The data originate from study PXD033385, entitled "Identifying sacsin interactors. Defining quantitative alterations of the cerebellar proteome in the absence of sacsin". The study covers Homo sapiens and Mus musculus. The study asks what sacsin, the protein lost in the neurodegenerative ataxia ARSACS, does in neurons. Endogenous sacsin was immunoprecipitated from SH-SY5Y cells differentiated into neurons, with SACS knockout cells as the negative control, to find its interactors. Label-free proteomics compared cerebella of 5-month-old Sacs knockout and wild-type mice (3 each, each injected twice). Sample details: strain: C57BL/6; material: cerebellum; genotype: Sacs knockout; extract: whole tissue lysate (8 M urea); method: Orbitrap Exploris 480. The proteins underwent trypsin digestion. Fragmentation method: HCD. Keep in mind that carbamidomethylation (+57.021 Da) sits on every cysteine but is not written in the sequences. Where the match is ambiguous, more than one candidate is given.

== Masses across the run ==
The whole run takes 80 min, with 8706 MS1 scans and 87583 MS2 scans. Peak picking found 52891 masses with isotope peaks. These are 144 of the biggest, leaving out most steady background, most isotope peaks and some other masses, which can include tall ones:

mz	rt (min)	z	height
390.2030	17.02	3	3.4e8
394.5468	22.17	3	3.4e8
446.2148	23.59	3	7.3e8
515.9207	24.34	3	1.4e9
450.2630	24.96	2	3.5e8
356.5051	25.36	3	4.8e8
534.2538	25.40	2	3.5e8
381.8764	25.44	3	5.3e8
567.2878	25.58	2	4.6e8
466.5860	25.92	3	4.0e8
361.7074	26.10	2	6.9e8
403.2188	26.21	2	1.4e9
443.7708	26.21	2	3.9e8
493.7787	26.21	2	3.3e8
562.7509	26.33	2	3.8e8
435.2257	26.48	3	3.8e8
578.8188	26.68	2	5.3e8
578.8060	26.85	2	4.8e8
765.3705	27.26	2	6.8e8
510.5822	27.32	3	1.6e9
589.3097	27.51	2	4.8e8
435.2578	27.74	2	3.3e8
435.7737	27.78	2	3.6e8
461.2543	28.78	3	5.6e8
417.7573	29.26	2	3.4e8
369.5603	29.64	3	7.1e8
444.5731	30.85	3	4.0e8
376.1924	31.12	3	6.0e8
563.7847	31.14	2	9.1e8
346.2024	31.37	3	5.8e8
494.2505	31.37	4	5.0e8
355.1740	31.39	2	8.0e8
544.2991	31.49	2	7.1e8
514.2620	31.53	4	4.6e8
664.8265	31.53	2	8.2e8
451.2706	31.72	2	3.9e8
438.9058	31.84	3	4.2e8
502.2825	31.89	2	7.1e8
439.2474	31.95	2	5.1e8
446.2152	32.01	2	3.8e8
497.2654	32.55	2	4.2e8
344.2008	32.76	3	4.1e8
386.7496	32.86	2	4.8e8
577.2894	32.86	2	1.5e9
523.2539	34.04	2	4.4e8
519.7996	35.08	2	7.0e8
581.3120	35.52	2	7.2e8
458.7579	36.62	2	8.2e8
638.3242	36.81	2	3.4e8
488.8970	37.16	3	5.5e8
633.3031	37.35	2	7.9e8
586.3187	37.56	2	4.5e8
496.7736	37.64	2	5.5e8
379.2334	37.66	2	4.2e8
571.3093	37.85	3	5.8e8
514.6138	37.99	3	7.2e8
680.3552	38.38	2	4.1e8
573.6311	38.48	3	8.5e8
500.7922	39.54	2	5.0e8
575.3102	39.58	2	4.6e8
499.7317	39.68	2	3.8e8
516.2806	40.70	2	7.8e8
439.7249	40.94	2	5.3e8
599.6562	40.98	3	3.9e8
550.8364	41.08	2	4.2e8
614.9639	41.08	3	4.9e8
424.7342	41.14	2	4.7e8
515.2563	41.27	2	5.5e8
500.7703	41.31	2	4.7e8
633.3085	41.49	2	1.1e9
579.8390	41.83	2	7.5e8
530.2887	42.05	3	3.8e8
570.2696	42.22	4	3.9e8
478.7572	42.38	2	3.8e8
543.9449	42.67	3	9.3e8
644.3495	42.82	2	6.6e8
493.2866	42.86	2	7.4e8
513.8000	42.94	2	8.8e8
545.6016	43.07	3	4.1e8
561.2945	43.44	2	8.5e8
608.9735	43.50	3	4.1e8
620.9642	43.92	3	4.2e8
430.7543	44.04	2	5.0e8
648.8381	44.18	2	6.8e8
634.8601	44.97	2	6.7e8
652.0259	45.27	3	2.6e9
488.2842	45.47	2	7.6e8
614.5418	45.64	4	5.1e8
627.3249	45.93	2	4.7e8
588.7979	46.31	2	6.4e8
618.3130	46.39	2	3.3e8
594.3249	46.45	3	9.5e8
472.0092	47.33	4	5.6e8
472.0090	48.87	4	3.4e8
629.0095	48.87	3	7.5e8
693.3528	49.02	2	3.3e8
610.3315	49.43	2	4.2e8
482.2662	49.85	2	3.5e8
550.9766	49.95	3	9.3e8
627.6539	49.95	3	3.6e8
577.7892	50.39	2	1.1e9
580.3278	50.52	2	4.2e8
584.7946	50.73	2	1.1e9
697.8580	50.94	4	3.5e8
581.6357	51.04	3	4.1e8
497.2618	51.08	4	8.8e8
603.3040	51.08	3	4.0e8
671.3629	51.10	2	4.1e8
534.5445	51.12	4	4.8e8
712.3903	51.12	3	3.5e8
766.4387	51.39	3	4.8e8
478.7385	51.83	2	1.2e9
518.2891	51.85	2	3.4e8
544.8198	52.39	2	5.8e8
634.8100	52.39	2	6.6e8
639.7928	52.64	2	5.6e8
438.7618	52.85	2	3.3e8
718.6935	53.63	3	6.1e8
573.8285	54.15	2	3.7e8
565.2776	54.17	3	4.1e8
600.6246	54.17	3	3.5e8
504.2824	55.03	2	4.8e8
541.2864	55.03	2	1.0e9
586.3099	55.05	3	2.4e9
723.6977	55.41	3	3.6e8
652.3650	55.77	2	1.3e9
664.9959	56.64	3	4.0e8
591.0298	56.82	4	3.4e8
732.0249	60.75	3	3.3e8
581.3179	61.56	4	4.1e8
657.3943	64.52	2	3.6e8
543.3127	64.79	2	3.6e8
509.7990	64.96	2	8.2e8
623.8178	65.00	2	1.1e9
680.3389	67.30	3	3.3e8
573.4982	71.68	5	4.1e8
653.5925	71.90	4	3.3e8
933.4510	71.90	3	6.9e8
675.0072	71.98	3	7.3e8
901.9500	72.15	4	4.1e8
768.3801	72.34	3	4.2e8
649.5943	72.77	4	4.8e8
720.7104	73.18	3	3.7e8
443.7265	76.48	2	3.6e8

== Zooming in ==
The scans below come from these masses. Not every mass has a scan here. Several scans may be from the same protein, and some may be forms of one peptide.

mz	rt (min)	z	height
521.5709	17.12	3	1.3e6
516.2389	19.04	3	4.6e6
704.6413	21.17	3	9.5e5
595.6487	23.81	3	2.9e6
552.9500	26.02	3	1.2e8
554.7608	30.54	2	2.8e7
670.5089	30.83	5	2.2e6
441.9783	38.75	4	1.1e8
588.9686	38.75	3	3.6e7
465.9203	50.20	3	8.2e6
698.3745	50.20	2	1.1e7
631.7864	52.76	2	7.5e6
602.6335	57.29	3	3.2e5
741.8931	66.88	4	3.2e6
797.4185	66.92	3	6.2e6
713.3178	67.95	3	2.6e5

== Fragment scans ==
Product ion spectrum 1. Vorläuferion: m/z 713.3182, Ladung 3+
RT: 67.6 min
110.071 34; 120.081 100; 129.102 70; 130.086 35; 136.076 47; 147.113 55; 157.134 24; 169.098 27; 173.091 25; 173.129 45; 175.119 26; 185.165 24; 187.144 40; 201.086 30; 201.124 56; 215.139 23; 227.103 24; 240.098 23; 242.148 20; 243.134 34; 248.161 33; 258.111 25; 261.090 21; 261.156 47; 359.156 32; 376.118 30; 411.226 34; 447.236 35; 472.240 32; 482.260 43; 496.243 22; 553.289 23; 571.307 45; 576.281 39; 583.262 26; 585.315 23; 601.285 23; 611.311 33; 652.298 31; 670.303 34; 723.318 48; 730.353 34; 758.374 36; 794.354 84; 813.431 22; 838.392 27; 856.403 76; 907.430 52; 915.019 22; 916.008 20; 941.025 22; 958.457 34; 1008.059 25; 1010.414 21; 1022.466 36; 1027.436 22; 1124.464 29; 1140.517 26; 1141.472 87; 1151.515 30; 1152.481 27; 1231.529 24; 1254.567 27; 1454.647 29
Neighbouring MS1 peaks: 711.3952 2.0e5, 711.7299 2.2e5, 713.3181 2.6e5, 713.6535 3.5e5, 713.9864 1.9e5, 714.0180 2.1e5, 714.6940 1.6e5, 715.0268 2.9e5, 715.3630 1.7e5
Possible sequences:
1) SPESLSSPAMEDLAM[Oxidation]EWGGK | 99%
From: Microtubule-associated protein 1A (Map1a, Q9QYR6)
Marked peaks:
794.354 y(7)
856.403 b(9)
129.102 y(1)-H2O
147.113 y(1)
907.430 y(8)
723.318 y(6)
261.156 y(3)
576.281 y(5)
1022.466 y(9)
447.236 y(4)
130.086 y(1)-NH3
730.353 y(7)-CH4SO
670.303 b(7)-H2O
376.118 internal MED
1151.515 y(10)
838.392 b(9)-H2O
1231.529 b(12)
601.285 b(6)
496.243 b(5)-H2O

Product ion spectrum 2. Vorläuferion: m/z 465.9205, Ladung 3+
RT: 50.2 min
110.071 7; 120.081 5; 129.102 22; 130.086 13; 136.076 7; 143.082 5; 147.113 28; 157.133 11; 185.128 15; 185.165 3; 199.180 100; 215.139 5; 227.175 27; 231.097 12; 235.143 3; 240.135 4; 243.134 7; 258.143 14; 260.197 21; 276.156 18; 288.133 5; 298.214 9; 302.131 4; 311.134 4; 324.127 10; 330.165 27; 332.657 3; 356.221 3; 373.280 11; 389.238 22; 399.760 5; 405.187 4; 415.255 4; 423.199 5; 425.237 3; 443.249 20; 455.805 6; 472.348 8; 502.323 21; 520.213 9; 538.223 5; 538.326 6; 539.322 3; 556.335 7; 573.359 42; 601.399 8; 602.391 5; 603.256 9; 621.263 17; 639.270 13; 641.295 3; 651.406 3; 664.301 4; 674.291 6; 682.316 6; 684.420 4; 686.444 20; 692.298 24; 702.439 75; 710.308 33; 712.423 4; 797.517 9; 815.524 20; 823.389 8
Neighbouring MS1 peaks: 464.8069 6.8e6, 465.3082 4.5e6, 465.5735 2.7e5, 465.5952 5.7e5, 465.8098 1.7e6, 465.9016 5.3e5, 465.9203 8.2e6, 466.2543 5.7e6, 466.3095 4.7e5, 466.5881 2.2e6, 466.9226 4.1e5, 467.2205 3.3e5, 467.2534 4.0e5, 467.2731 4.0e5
Possible sequences:
1) EGHVDTALALLEK | 99%
From: Ankyrin-1 (Ank1, Q02357)
Marked peaks:
573.359 y(5)
710.308 b(7)
147.113 y(1)
692.298 b(7)-H2O
389.238 y(3)
129.102 y(1)-H2O
502.323 y(4)
686.444 y(6)
276.156 y(2)
621.263 b(6)-H2O
258.143 y(2)-H2O
130.086 y(1)-NH3
639.270 b(6)
324.127 b(3)
298.214 internal LAL
520.213 b(5)-H2O
823.389 b(8)
556.335 y(5)-NH3
110.071 immonium H
682.316 a(7)
538.223 b(5)
423.199 b(4)
405.187 b(4)-H2O
311.134 b(6)-H2O++

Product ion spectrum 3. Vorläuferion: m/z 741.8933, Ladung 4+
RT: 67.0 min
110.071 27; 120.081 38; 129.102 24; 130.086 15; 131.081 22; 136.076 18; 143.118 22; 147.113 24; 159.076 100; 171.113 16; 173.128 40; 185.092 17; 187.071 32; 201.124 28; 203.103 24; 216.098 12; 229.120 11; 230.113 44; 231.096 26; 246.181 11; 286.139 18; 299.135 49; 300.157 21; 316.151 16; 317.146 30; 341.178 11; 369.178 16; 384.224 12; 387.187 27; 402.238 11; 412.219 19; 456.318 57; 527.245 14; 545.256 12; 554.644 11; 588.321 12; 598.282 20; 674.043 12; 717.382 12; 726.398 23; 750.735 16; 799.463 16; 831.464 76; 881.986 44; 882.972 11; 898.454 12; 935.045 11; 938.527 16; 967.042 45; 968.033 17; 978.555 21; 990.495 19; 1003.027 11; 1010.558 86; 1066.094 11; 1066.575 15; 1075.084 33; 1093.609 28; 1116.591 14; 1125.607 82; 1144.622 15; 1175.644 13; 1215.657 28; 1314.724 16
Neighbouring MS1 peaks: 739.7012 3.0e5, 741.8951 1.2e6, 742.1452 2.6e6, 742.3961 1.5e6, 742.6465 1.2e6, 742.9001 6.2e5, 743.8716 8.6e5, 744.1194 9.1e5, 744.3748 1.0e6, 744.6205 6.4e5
Possible sequences:
1) TGASIDAVTESGLTPLHVASFM[Oxidation]GHLPIVK | 99%
From: Ankyrin-1 (Ank1, Q02357)
Marked peaks:
159.076 b(2)
1010.558 y(19)++
1125.607 y(21)++
831.464 y(15)++
456.318 y(4)
299.135 b(4)-H2O
967.042 y(18)++
230.113 b(3)
881.986 y(16)++
173.128 internal SI-CO
120.081 immonium F
1075.084 y(20)++
187.071 internal DA
317.146 b(4)
1215.657 y(11)
1093.609 y(21)-CH4SO++
201.124 internal SI
110.071 immonium H
387.187 internal ASID
231.096 internal TE
203.103 internal TE-CO
147.113 y(1)
129.102 y(1)-H2O
726.398 y(13)++
143.118 internal AV-CO
131.081 a(2)
978.555 y(19)-CH4SO++
300.157 internal IDA
598.282 b(7)-H2O
412.219 b(5)-H2O
286.139 internal DAV
1314.724 y(12)
938.527 y(17)++
316.151 internal SID
171.113 internal AV
799.463 y(15)-CH4SO++
750.735 y(21)+++
130.086 y(1)-NH3
1066.575 y(20)-NH3++
1144.622 y(10)
527.245 b(6)-H2O
1116.591 y(21)-H2O++
717.382 y(13)-H2O++
588.321 y(16)+++
674.043 y(19)+++
545.256 b(6)
216.098 internal GAS
246.181 y(2)
935.045 y(18)-CH4SO++
229.120 internal ID
554.644 y(15)+++

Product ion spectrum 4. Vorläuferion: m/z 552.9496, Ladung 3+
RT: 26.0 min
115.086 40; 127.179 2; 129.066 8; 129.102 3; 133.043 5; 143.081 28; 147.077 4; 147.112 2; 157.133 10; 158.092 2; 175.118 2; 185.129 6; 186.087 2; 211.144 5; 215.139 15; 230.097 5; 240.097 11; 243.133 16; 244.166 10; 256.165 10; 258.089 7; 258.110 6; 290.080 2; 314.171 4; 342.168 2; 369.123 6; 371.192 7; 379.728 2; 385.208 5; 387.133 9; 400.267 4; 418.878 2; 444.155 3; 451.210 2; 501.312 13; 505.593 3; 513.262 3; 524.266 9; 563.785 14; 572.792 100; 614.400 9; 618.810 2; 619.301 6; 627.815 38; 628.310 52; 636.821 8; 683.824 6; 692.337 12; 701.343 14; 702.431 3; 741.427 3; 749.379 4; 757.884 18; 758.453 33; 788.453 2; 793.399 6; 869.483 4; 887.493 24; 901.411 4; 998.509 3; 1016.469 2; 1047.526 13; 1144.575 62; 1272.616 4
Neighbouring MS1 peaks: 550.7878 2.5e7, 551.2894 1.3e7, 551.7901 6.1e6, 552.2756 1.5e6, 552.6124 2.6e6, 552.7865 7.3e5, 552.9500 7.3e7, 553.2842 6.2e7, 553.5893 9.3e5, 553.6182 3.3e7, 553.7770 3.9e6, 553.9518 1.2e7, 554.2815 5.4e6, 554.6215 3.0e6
Possible sequences:
1) AALEQPCEGSLTRPK | 99%
From: Complexin-2 (Cplx2, P84086)
Marked peaks:
572.792 y(10)++
1144.575 y(10)
628.310 y(11)-NH3++
115.086 a(2)
627.815 y(11)-H2O++
758.453 y(7)
143.081 b(2)
887.493 y(8)
757.884 y(13)++
243.133 internal LE
215.139 internal LT
563.785 y(10)-H2O++
701.343 y(12)++
1047.526 y(9)
501.312 y(4)
692.337 y(12)-H2O++
240.097 internal EQ-H2O
256.165 b(3)
244.166 y(2)
157.133 internal AL-CO
524.266 y(9)++
387.133 internal PCE
614.400 y(5)
636.821 y(11)++
371.192 internal LEQ
258.089 internal PC
258.110 internal EQ
185.129 internal AL
793.399 y(14)++
369.123 internal PCE-H2O
385.208 b(4)
230.097 internal PC-CO
133.043 immonium C(cam)
869.483 y(8)-H2O
314.171 internal ALE
400.267 y(3)
129.102 y(1)-H2O
444.155 internal PCEG
505.593 y(13)+++
513.262 b(5)
741.427 y(7)-NH3
290.080 internal CE
147.112 y(1)
379.728 y(7)++

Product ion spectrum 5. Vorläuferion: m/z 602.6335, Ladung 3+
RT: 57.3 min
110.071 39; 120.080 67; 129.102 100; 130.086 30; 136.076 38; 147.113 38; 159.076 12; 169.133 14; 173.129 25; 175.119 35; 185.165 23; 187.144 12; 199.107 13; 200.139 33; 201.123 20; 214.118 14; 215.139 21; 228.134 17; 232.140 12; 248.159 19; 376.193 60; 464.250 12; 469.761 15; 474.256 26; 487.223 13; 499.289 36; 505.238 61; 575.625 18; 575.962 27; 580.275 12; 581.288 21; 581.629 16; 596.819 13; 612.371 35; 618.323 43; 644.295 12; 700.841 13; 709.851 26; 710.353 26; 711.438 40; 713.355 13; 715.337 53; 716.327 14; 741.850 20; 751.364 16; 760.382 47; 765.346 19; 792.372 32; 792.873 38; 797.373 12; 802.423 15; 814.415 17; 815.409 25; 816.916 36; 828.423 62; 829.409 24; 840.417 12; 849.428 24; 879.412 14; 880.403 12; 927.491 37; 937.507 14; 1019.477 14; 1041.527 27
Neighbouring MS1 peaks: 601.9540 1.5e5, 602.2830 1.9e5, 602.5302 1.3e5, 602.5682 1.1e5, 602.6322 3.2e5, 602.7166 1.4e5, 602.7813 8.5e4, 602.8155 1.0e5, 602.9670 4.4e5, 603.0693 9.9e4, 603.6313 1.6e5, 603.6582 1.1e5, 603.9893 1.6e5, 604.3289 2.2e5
Possible sequences:
1) NIDRSEIVNM[Oxidation]LEGSGR | 99%
From: Ankyrin-1 (Ank1, Q02357)
Marked peaks:
828.423 b(7)
505.238 y(5)
376.193 y(4)
715.337 b(6)
618.323 y(6)
927.491 b(8)
175.119 y(1)
200.139 a(2)
1041.527 b(9)
228.134 b(2)
487.223 y(5)-H2O
232.140 y(2)
464.250 b(8)++

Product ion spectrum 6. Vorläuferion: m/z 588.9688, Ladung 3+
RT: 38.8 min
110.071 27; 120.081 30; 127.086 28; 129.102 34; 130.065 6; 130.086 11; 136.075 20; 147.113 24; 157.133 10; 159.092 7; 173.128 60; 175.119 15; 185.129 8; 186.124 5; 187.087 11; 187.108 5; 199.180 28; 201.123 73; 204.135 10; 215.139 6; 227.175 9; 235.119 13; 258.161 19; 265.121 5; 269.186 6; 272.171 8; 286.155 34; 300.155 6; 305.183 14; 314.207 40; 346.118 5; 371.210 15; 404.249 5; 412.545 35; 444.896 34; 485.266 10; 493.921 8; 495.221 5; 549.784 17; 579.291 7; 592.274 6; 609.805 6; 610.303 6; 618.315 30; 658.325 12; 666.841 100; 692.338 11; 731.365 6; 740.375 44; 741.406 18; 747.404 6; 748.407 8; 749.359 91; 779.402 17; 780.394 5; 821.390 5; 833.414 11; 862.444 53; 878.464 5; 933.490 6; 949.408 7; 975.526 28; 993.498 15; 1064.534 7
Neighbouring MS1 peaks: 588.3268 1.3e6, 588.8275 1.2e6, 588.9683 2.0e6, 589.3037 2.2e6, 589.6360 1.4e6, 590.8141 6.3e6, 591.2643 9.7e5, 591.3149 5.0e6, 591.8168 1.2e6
Possible sequences:
1) VWFPHELDGQGARPR | 99%
From: Microtubule-associated protein 1A (Map1a, Q9QYR6)
Marked peaks:
666.841 y(12)++
740.375 y(13)++
444.896 y(12)+++
286.155 b(2)
120.081 immonium F
618.315 y(11)++
110.071 immonium H
258.161 a(2)
741.406 y(7)
549.784 y(10)++
371.210 y(7)++
175.119 y(1)
658.325 y(12)-NH3++
833.414 y(14)++
485.266 y(9)++
272.171 y(2)
493.921 y(13)+++
159.092 immonium W
610.303 y(11)-NH3++ iso1
592.274 internal PHELD
609.805 y(11)-NH3++
731.365 y(13)-H2O++
495.221 internal HELD
Further peaks fit a co-eluting peptide: SLLIGCQVTGK (2+), giving y(1) 147.113, b(2) 201.123, y(2) 204.135, y(3) 305.183, b(3) 314.207, y(4) 404.249, y(6) 692.338, y(7) 749.359, y(8) 862.444, y(9) 975.526

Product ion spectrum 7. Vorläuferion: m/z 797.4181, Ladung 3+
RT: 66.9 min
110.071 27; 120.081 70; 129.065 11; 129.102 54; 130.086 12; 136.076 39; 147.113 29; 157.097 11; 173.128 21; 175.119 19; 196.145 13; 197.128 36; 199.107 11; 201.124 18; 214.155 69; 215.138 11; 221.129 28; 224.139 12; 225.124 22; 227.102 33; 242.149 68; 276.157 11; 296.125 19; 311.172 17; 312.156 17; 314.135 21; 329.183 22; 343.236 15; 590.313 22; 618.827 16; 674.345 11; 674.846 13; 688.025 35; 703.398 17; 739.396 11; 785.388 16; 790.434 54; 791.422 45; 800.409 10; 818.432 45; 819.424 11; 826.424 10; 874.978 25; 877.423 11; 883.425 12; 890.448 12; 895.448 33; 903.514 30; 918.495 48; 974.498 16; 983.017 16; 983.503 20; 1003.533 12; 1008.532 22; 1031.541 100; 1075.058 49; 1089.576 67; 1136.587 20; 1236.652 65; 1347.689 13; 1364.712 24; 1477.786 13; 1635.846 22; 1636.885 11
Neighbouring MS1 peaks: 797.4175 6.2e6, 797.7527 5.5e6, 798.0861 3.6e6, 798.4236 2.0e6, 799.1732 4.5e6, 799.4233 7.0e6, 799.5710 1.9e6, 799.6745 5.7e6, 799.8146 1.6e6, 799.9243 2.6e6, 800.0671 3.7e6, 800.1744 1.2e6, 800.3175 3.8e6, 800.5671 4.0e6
Possible sequences:
1) QLSPESLGTLQFGELSLGKEEK | 99%
From: Microtubule-associated protein 1A (Map1a, Q9QYR6)
Marked peaks:
1031.541 y(19)++
120.081 immonium F
214.155 a(2)
242.149 b(2)
1089.576 y(10)
1236.652 y(11)
129.102 y(1)-H2O
790.434 y(7)
1075.058 y(20)++
918.495 y(17)++
791.422 precursor-H2O+++
818.432 y(15)++
197.128 internal TL-H2O
688.025 y(19)+++
227.102 internal PE
895.448 b(9)-H2O
903.514 y(8)
147.113 y(1)
874.978 y(16)++
1364.712 y(12)
225.124 b(2)-NH3
329.183 b(3)
1008.532 b(10)-H2O
1635.846 y(15)
590.313 y(5)
173.128 internal LS-CO
314.135 internal SPE
1136.587 b(11)-H2O
296.125 internal SPE-H2O
201.124 internal LS
312.156 b(3)-NH3
311.172 b(3)-H2O
703.398 y(6)
974.498 y(18)-NH3++
618.827 y(11)++
983.017 y(18)++
1347.689 y(12)-NH3
1477.786 y(13)
674.846 y(12)-NH3++ iso1
130.086 y(1)-NH3
224.139 b(2)-H2O
199.107 internal PE-CO
674.345 y(12)-NH3++
276.157 y(2)
739.396 y(13)++
215.138 internal TL

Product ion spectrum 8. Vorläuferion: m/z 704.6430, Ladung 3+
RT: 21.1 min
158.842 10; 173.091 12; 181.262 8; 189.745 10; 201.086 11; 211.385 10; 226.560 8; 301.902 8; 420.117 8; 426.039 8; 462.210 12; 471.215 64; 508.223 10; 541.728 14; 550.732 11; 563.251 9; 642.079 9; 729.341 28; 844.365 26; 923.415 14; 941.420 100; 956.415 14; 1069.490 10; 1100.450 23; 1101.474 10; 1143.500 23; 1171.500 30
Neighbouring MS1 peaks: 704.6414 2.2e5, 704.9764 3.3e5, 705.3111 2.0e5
Possible sequences:
1) AEGEREGEGGAGAPDSSSFSSK | 90%
From: Microtubule-associated protein 1A (Map1a, Q9QYR6)
Marked peaks:
941.420 y(9)
471.215 y(9)++
1171.500 b(13)
729.341 y(7)
844.365 y(8)
1100.450 b(12)
1143.500 a(13)
923.415 y(9)-H2O
956.415 y(20)++
541.728 b(12)-H2O++
173.091 a(2)
462.210 y(9)-H2O++
201.086 b(2)
550.732 b(12)++
1069.490 y(11)

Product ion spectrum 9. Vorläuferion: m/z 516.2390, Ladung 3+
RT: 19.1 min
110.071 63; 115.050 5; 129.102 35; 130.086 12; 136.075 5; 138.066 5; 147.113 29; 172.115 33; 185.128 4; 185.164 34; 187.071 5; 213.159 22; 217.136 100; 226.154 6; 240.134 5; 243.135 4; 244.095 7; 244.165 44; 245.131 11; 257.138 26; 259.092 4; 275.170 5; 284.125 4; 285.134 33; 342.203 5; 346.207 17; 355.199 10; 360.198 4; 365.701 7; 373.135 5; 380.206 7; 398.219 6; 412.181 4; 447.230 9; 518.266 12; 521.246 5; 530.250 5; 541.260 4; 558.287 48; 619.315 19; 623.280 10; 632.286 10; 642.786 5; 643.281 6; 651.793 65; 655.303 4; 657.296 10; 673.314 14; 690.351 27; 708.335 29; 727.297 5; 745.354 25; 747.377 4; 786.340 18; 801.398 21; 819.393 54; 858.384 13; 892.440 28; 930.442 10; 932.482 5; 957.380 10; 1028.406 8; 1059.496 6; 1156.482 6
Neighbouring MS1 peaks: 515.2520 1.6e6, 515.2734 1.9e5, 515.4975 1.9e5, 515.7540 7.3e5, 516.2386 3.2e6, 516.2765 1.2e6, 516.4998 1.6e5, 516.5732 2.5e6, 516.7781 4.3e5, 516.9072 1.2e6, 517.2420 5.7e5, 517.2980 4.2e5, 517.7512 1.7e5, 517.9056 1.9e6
Possible sequences:
1) MLGGEEEKDPDAQK | 99%
From: Complexin-2 (Cplx2, P84086)
Marked peaks:
217.136 a(2)
651.793 y(12)++
558.287 y(5)
129.102 y(1)-H2O
708.335 y(13)++
147.113 y(1)
346.207 y(3)
673.314 y(6)
130.086 y(1)-NH3
245.131 b(2)
930.442 y(8)
623.280 y(11)++
1059.496 y(9)
643.281 y(12)-NH3++
275.170 y(2)
521.246 y(9)-H2O++
373.135 internal GGEE
530.250 y(9)++
642.786 y(12)-H2O++
655.303 y(6)-H2O
412.181 internal PDAQ
541.260 y(5)-NH3
284.125 internal PDA
Further peaks fit a co-eluting peptide: HFISGDEPK (2+), giving y(2) 244.165, b(2) 285.134, b(3) 398.219, y(6) 632.286, b(6) 657.296, b(7) 786.340, y(8) 892.440

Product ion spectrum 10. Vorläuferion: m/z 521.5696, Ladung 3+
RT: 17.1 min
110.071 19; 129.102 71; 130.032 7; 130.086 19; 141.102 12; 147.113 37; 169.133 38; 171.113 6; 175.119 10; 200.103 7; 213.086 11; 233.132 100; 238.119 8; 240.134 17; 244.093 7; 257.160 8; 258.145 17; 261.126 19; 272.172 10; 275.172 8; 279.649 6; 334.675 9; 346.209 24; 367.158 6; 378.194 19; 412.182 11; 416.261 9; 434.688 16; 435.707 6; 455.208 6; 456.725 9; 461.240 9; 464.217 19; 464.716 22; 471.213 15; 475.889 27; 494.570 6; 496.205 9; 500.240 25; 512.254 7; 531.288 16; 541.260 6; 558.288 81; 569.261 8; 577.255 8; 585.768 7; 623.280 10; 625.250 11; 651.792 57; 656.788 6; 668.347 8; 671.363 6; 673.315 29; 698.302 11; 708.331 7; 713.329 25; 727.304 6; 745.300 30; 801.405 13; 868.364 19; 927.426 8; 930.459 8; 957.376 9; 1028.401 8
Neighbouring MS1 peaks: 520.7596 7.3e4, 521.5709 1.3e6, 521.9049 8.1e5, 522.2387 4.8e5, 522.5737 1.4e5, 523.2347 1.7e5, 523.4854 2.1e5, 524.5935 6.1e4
Compared with scan 9, the neutral mass is about 15.99 Da heavier. Recurring here: that scan's y(2), y(3), y(5), y(6), y(8), y(11)++, y(12)++ and y(13)++. Shifted by that mass: scan 9's b(2) to 261.126.
Possible sequences:
1) M[Oxidation]LGGEEEKDPDAQK | 99%
From: Complexin-2 (Cplx2, P84086)
Marked peaks:
233.132 a(2)
558.288 y(5)
129.102 y(1)-H2O
651.792 y(12)++
147.113 y(1)
673.315 y(6)
500.240 precursor-CH4SO+++
346.209 y(3)
130.086 y(1)-NH3
261.126 b(2)
258.145 y(2)-NH3
801.405 y(7)
698.302 b(7)-CH4SO
213.086 internal DP
412.182 internal PDAQ
623.280 y(11)++
456.725 y(8)-H2O++
461.240 y(4)
930.459 y(8)
257.160 y(2)-H2O
275.172 y(2)
244.093 internal GGE
200.103 internal AQ
585.768 y(10)-H2O++
708.331 y(13)++
171.113 internal LG
279.649 y(5)++
541.260 y(5)-NH3

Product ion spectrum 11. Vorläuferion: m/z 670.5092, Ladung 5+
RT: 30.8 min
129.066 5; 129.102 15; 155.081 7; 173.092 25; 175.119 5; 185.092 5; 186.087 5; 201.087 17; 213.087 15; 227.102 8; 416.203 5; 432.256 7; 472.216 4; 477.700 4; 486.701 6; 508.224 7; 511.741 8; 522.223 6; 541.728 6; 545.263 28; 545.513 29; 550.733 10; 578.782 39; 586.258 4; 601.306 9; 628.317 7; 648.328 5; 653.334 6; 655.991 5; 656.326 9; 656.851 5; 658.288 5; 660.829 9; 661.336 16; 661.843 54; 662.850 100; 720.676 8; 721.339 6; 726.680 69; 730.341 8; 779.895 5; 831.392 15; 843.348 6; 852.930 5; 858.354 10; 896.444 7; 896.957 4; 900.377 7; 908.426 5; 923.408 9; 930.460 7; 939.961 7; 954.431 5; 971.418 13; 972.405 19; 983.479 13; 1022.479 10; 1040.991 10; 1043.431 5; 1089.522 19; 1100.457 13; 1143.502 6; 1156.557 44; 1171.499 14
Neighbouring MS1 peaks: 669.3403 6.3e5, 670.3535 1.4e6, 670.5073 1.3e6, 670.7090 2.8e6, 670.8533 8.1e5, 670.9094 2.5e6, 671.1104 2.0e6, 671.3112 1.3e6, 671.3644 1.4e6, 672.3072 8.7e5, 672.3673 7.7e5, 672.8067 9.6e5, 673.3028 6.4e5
Compared with scan 8, the neutral mass is about 1236.60 Da heavier. Shared peaks include scan 8's b(2), b(12), b(12)++ and b(13). Moved by the same mass, divided by the ion's charge: scan 8's y(9)++ to 1089.522 (y(20)++ here).
Possible sequences:
1) AEGEREGEGGAGAPDSSSFSSKVPEVTESHTTR | 99%
From: Microtubule-associated protein 1A (Map1a, Q9QYR6)
Marked peaks:
726.680 y(20)+++
1156.557 y(10)
578.782 y(10)++
173.092 a(2)
972.405 b(10)
1089.522 y(20)++
201.087 b(2)
831.392 y(7)
213.087 internal PD
1171.499 b(13)
983.479 y(18)++
1100.457 b(12)
550.733 b(12)++
858.354 b(8)
1040.991 y(19)++
601.306 y(5)
656.326 y(18)+++ iso1
730.341 y(6)
227.102 internal PE
896.444 y(16)++
930.460 y(8)
628.317 y(11)++
939.961 y(17)++
486.701 b(10)++
541.728 b(12)-H2O++
522.223 b(11)++
1143.502 a(13)
655.991 y(18)+++
129.066 internal GA
1043.431 b(11)
416.203 y(7)++
185.092 internal PD-CO
852.930 y(15)++
175.119 y(1)
186.087 internal GGA
586.258 b(13)++
472.216 internal EGER
477.700 b(10)-H2O++

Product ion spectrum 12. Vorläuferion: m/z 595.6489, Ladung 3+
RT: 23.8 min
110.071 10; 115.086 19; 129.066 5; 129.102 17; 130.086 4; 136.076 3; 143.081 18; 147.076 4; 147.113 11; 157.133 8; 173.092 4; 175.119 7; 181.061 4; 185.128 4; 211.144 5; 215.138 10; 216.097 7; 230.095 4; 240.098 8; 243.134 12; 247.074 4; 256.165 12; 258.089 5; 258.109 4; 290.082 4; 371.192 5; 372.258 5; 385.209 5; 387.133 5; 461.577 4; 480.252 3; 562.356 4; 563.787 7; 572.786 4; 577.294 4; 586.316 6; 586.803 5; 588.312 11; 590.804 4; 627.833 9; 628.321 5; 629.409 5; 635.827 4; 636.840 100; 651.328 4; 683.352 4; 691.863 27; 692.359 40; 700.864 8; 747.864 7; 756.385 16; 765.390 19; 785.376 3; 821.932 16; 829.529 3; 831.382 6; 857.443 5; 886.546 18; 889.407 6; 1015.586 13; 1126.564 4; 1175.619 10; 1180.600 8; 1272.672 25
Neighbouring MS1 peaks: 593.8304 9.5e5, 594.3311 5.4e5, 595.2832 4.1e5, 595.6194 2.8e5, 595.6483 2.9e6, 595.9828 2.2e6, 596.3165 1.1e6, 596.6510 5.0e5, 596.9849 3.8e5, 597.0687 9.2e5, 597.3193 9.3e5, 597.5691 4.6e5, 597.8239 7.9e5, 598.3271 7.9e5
Compared with scan 4, the neutral mass is about 128.10 Da heavier. Shared peaks include scan 4's b(2), b(3), b(4) and y(1). Moved by the same mass: scan 4's y(2) to 372.258 (y(3) here), y(4) to 629.409 (y(5) here), y(7) to 886.546 (y(8) here), y(8) to 1015.586 (y(9) here), y(9) to 1175.619 (y(10) here).
Possible sequences:
1) AALEQPCEGSLTRPKK | 99%
From: Complexin-2 (Cplx2, P84086)
Marked peaks:
636.840 y(11)++
692.359 y(12)-NH3++
691.863 y(12)-H2O++
1272.672 y(11)
765.390 y(13)++
115.086 a(2)
143.081 b(2)
886.546 y(8)
129.102 y(1)-H2O
756.385 y(13)-H2O++
821.932 y(14)++
1015.586 y(9)
243.134 internal LE
256.165 b(3)
588.312 y(10)++
147.113 y(1)
1175.619 y(10)
215.138 internal LT
627.833 y(11)-H2O++
700.864 y(12)++
157.133 internal AL-CO
240.098 internal EQ-H2O
385.209 b(4)
258.089 internal PC
629.409 y(5)
371.192 internal LEQ
857.443 y(15)++
372.258 y(3)
628.321 y(11)-NH3++
387.133 internal PCE
258.109 internal EQ
230.095 internal PC-CO
130.086 y(1)-NH3
185.128 internal AL
290.082 internal CE
829.529 y(7)

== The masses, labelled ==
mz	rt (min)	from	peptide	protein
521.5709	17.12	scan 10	M[Oxidation]LGGEEEKDPDAQK	Cplx2
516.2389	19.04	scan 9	MLGGEEEKDPDAQK	Cplx2
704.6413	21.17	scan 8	AEGEREGEGGAGAPDSSSFSSK	Map1a
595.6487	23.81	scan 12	AALEQPCEGSLTRPKK	Cplx2
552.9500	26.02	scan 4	AALEQPCEGSLTRPK	Cplx2
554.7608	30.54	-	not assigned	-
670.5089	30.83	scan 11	AEGEREGEGGAGAPDSSSFSSKVPEVTESHTTR	Map1a
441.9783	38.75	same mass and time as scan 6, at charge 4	VWFPHELDGQGARPR	Map1a
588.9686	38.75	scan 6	VWFPHELDGQGARPR	Map1a
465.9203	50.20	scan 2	EGHVDTALALLEK	Ank1
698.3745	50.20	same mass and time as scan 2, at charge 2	EGHVDTALALLEK	Ank1
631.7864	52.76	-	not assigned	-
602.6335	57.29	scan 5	NIDRSEIVNM[Oxidation]LEGSGR	Ank1
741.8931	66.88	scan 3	TGASIDAVTESGLTPLHVASFM[Oxidation]GHLPIVK	Ank1
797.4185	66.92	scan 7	QLSPESLGTLQFGELSLGKEEK	Map1a
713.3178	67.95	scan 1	SPESLSSPAMEDLAM[Oxidation]EWGGK	Map1a

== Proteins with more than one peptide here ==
- Scans 1, 6, 7, 8 and 11: 5 peptides of Microtubule-associated protein 1A (Map1a, Q9QYR6). These scans cover residues 1203-1224, 1310-1329, 1678-1692 and 1883-1915 of its 2776 residues.
- Scans 2, 3 and 5: 3 peptides of Ankyrin-1 (Ank1, Q02357). These scans cover residues 389-417, 509-521 and 1469-1484 of its 1862 residues.
- Scans 4, 9, 10 and 12: 3 peptides of Complexin-2 (Cplx2, P84086). These scans cover residues 19-32 and 84-99 of its 134 residues.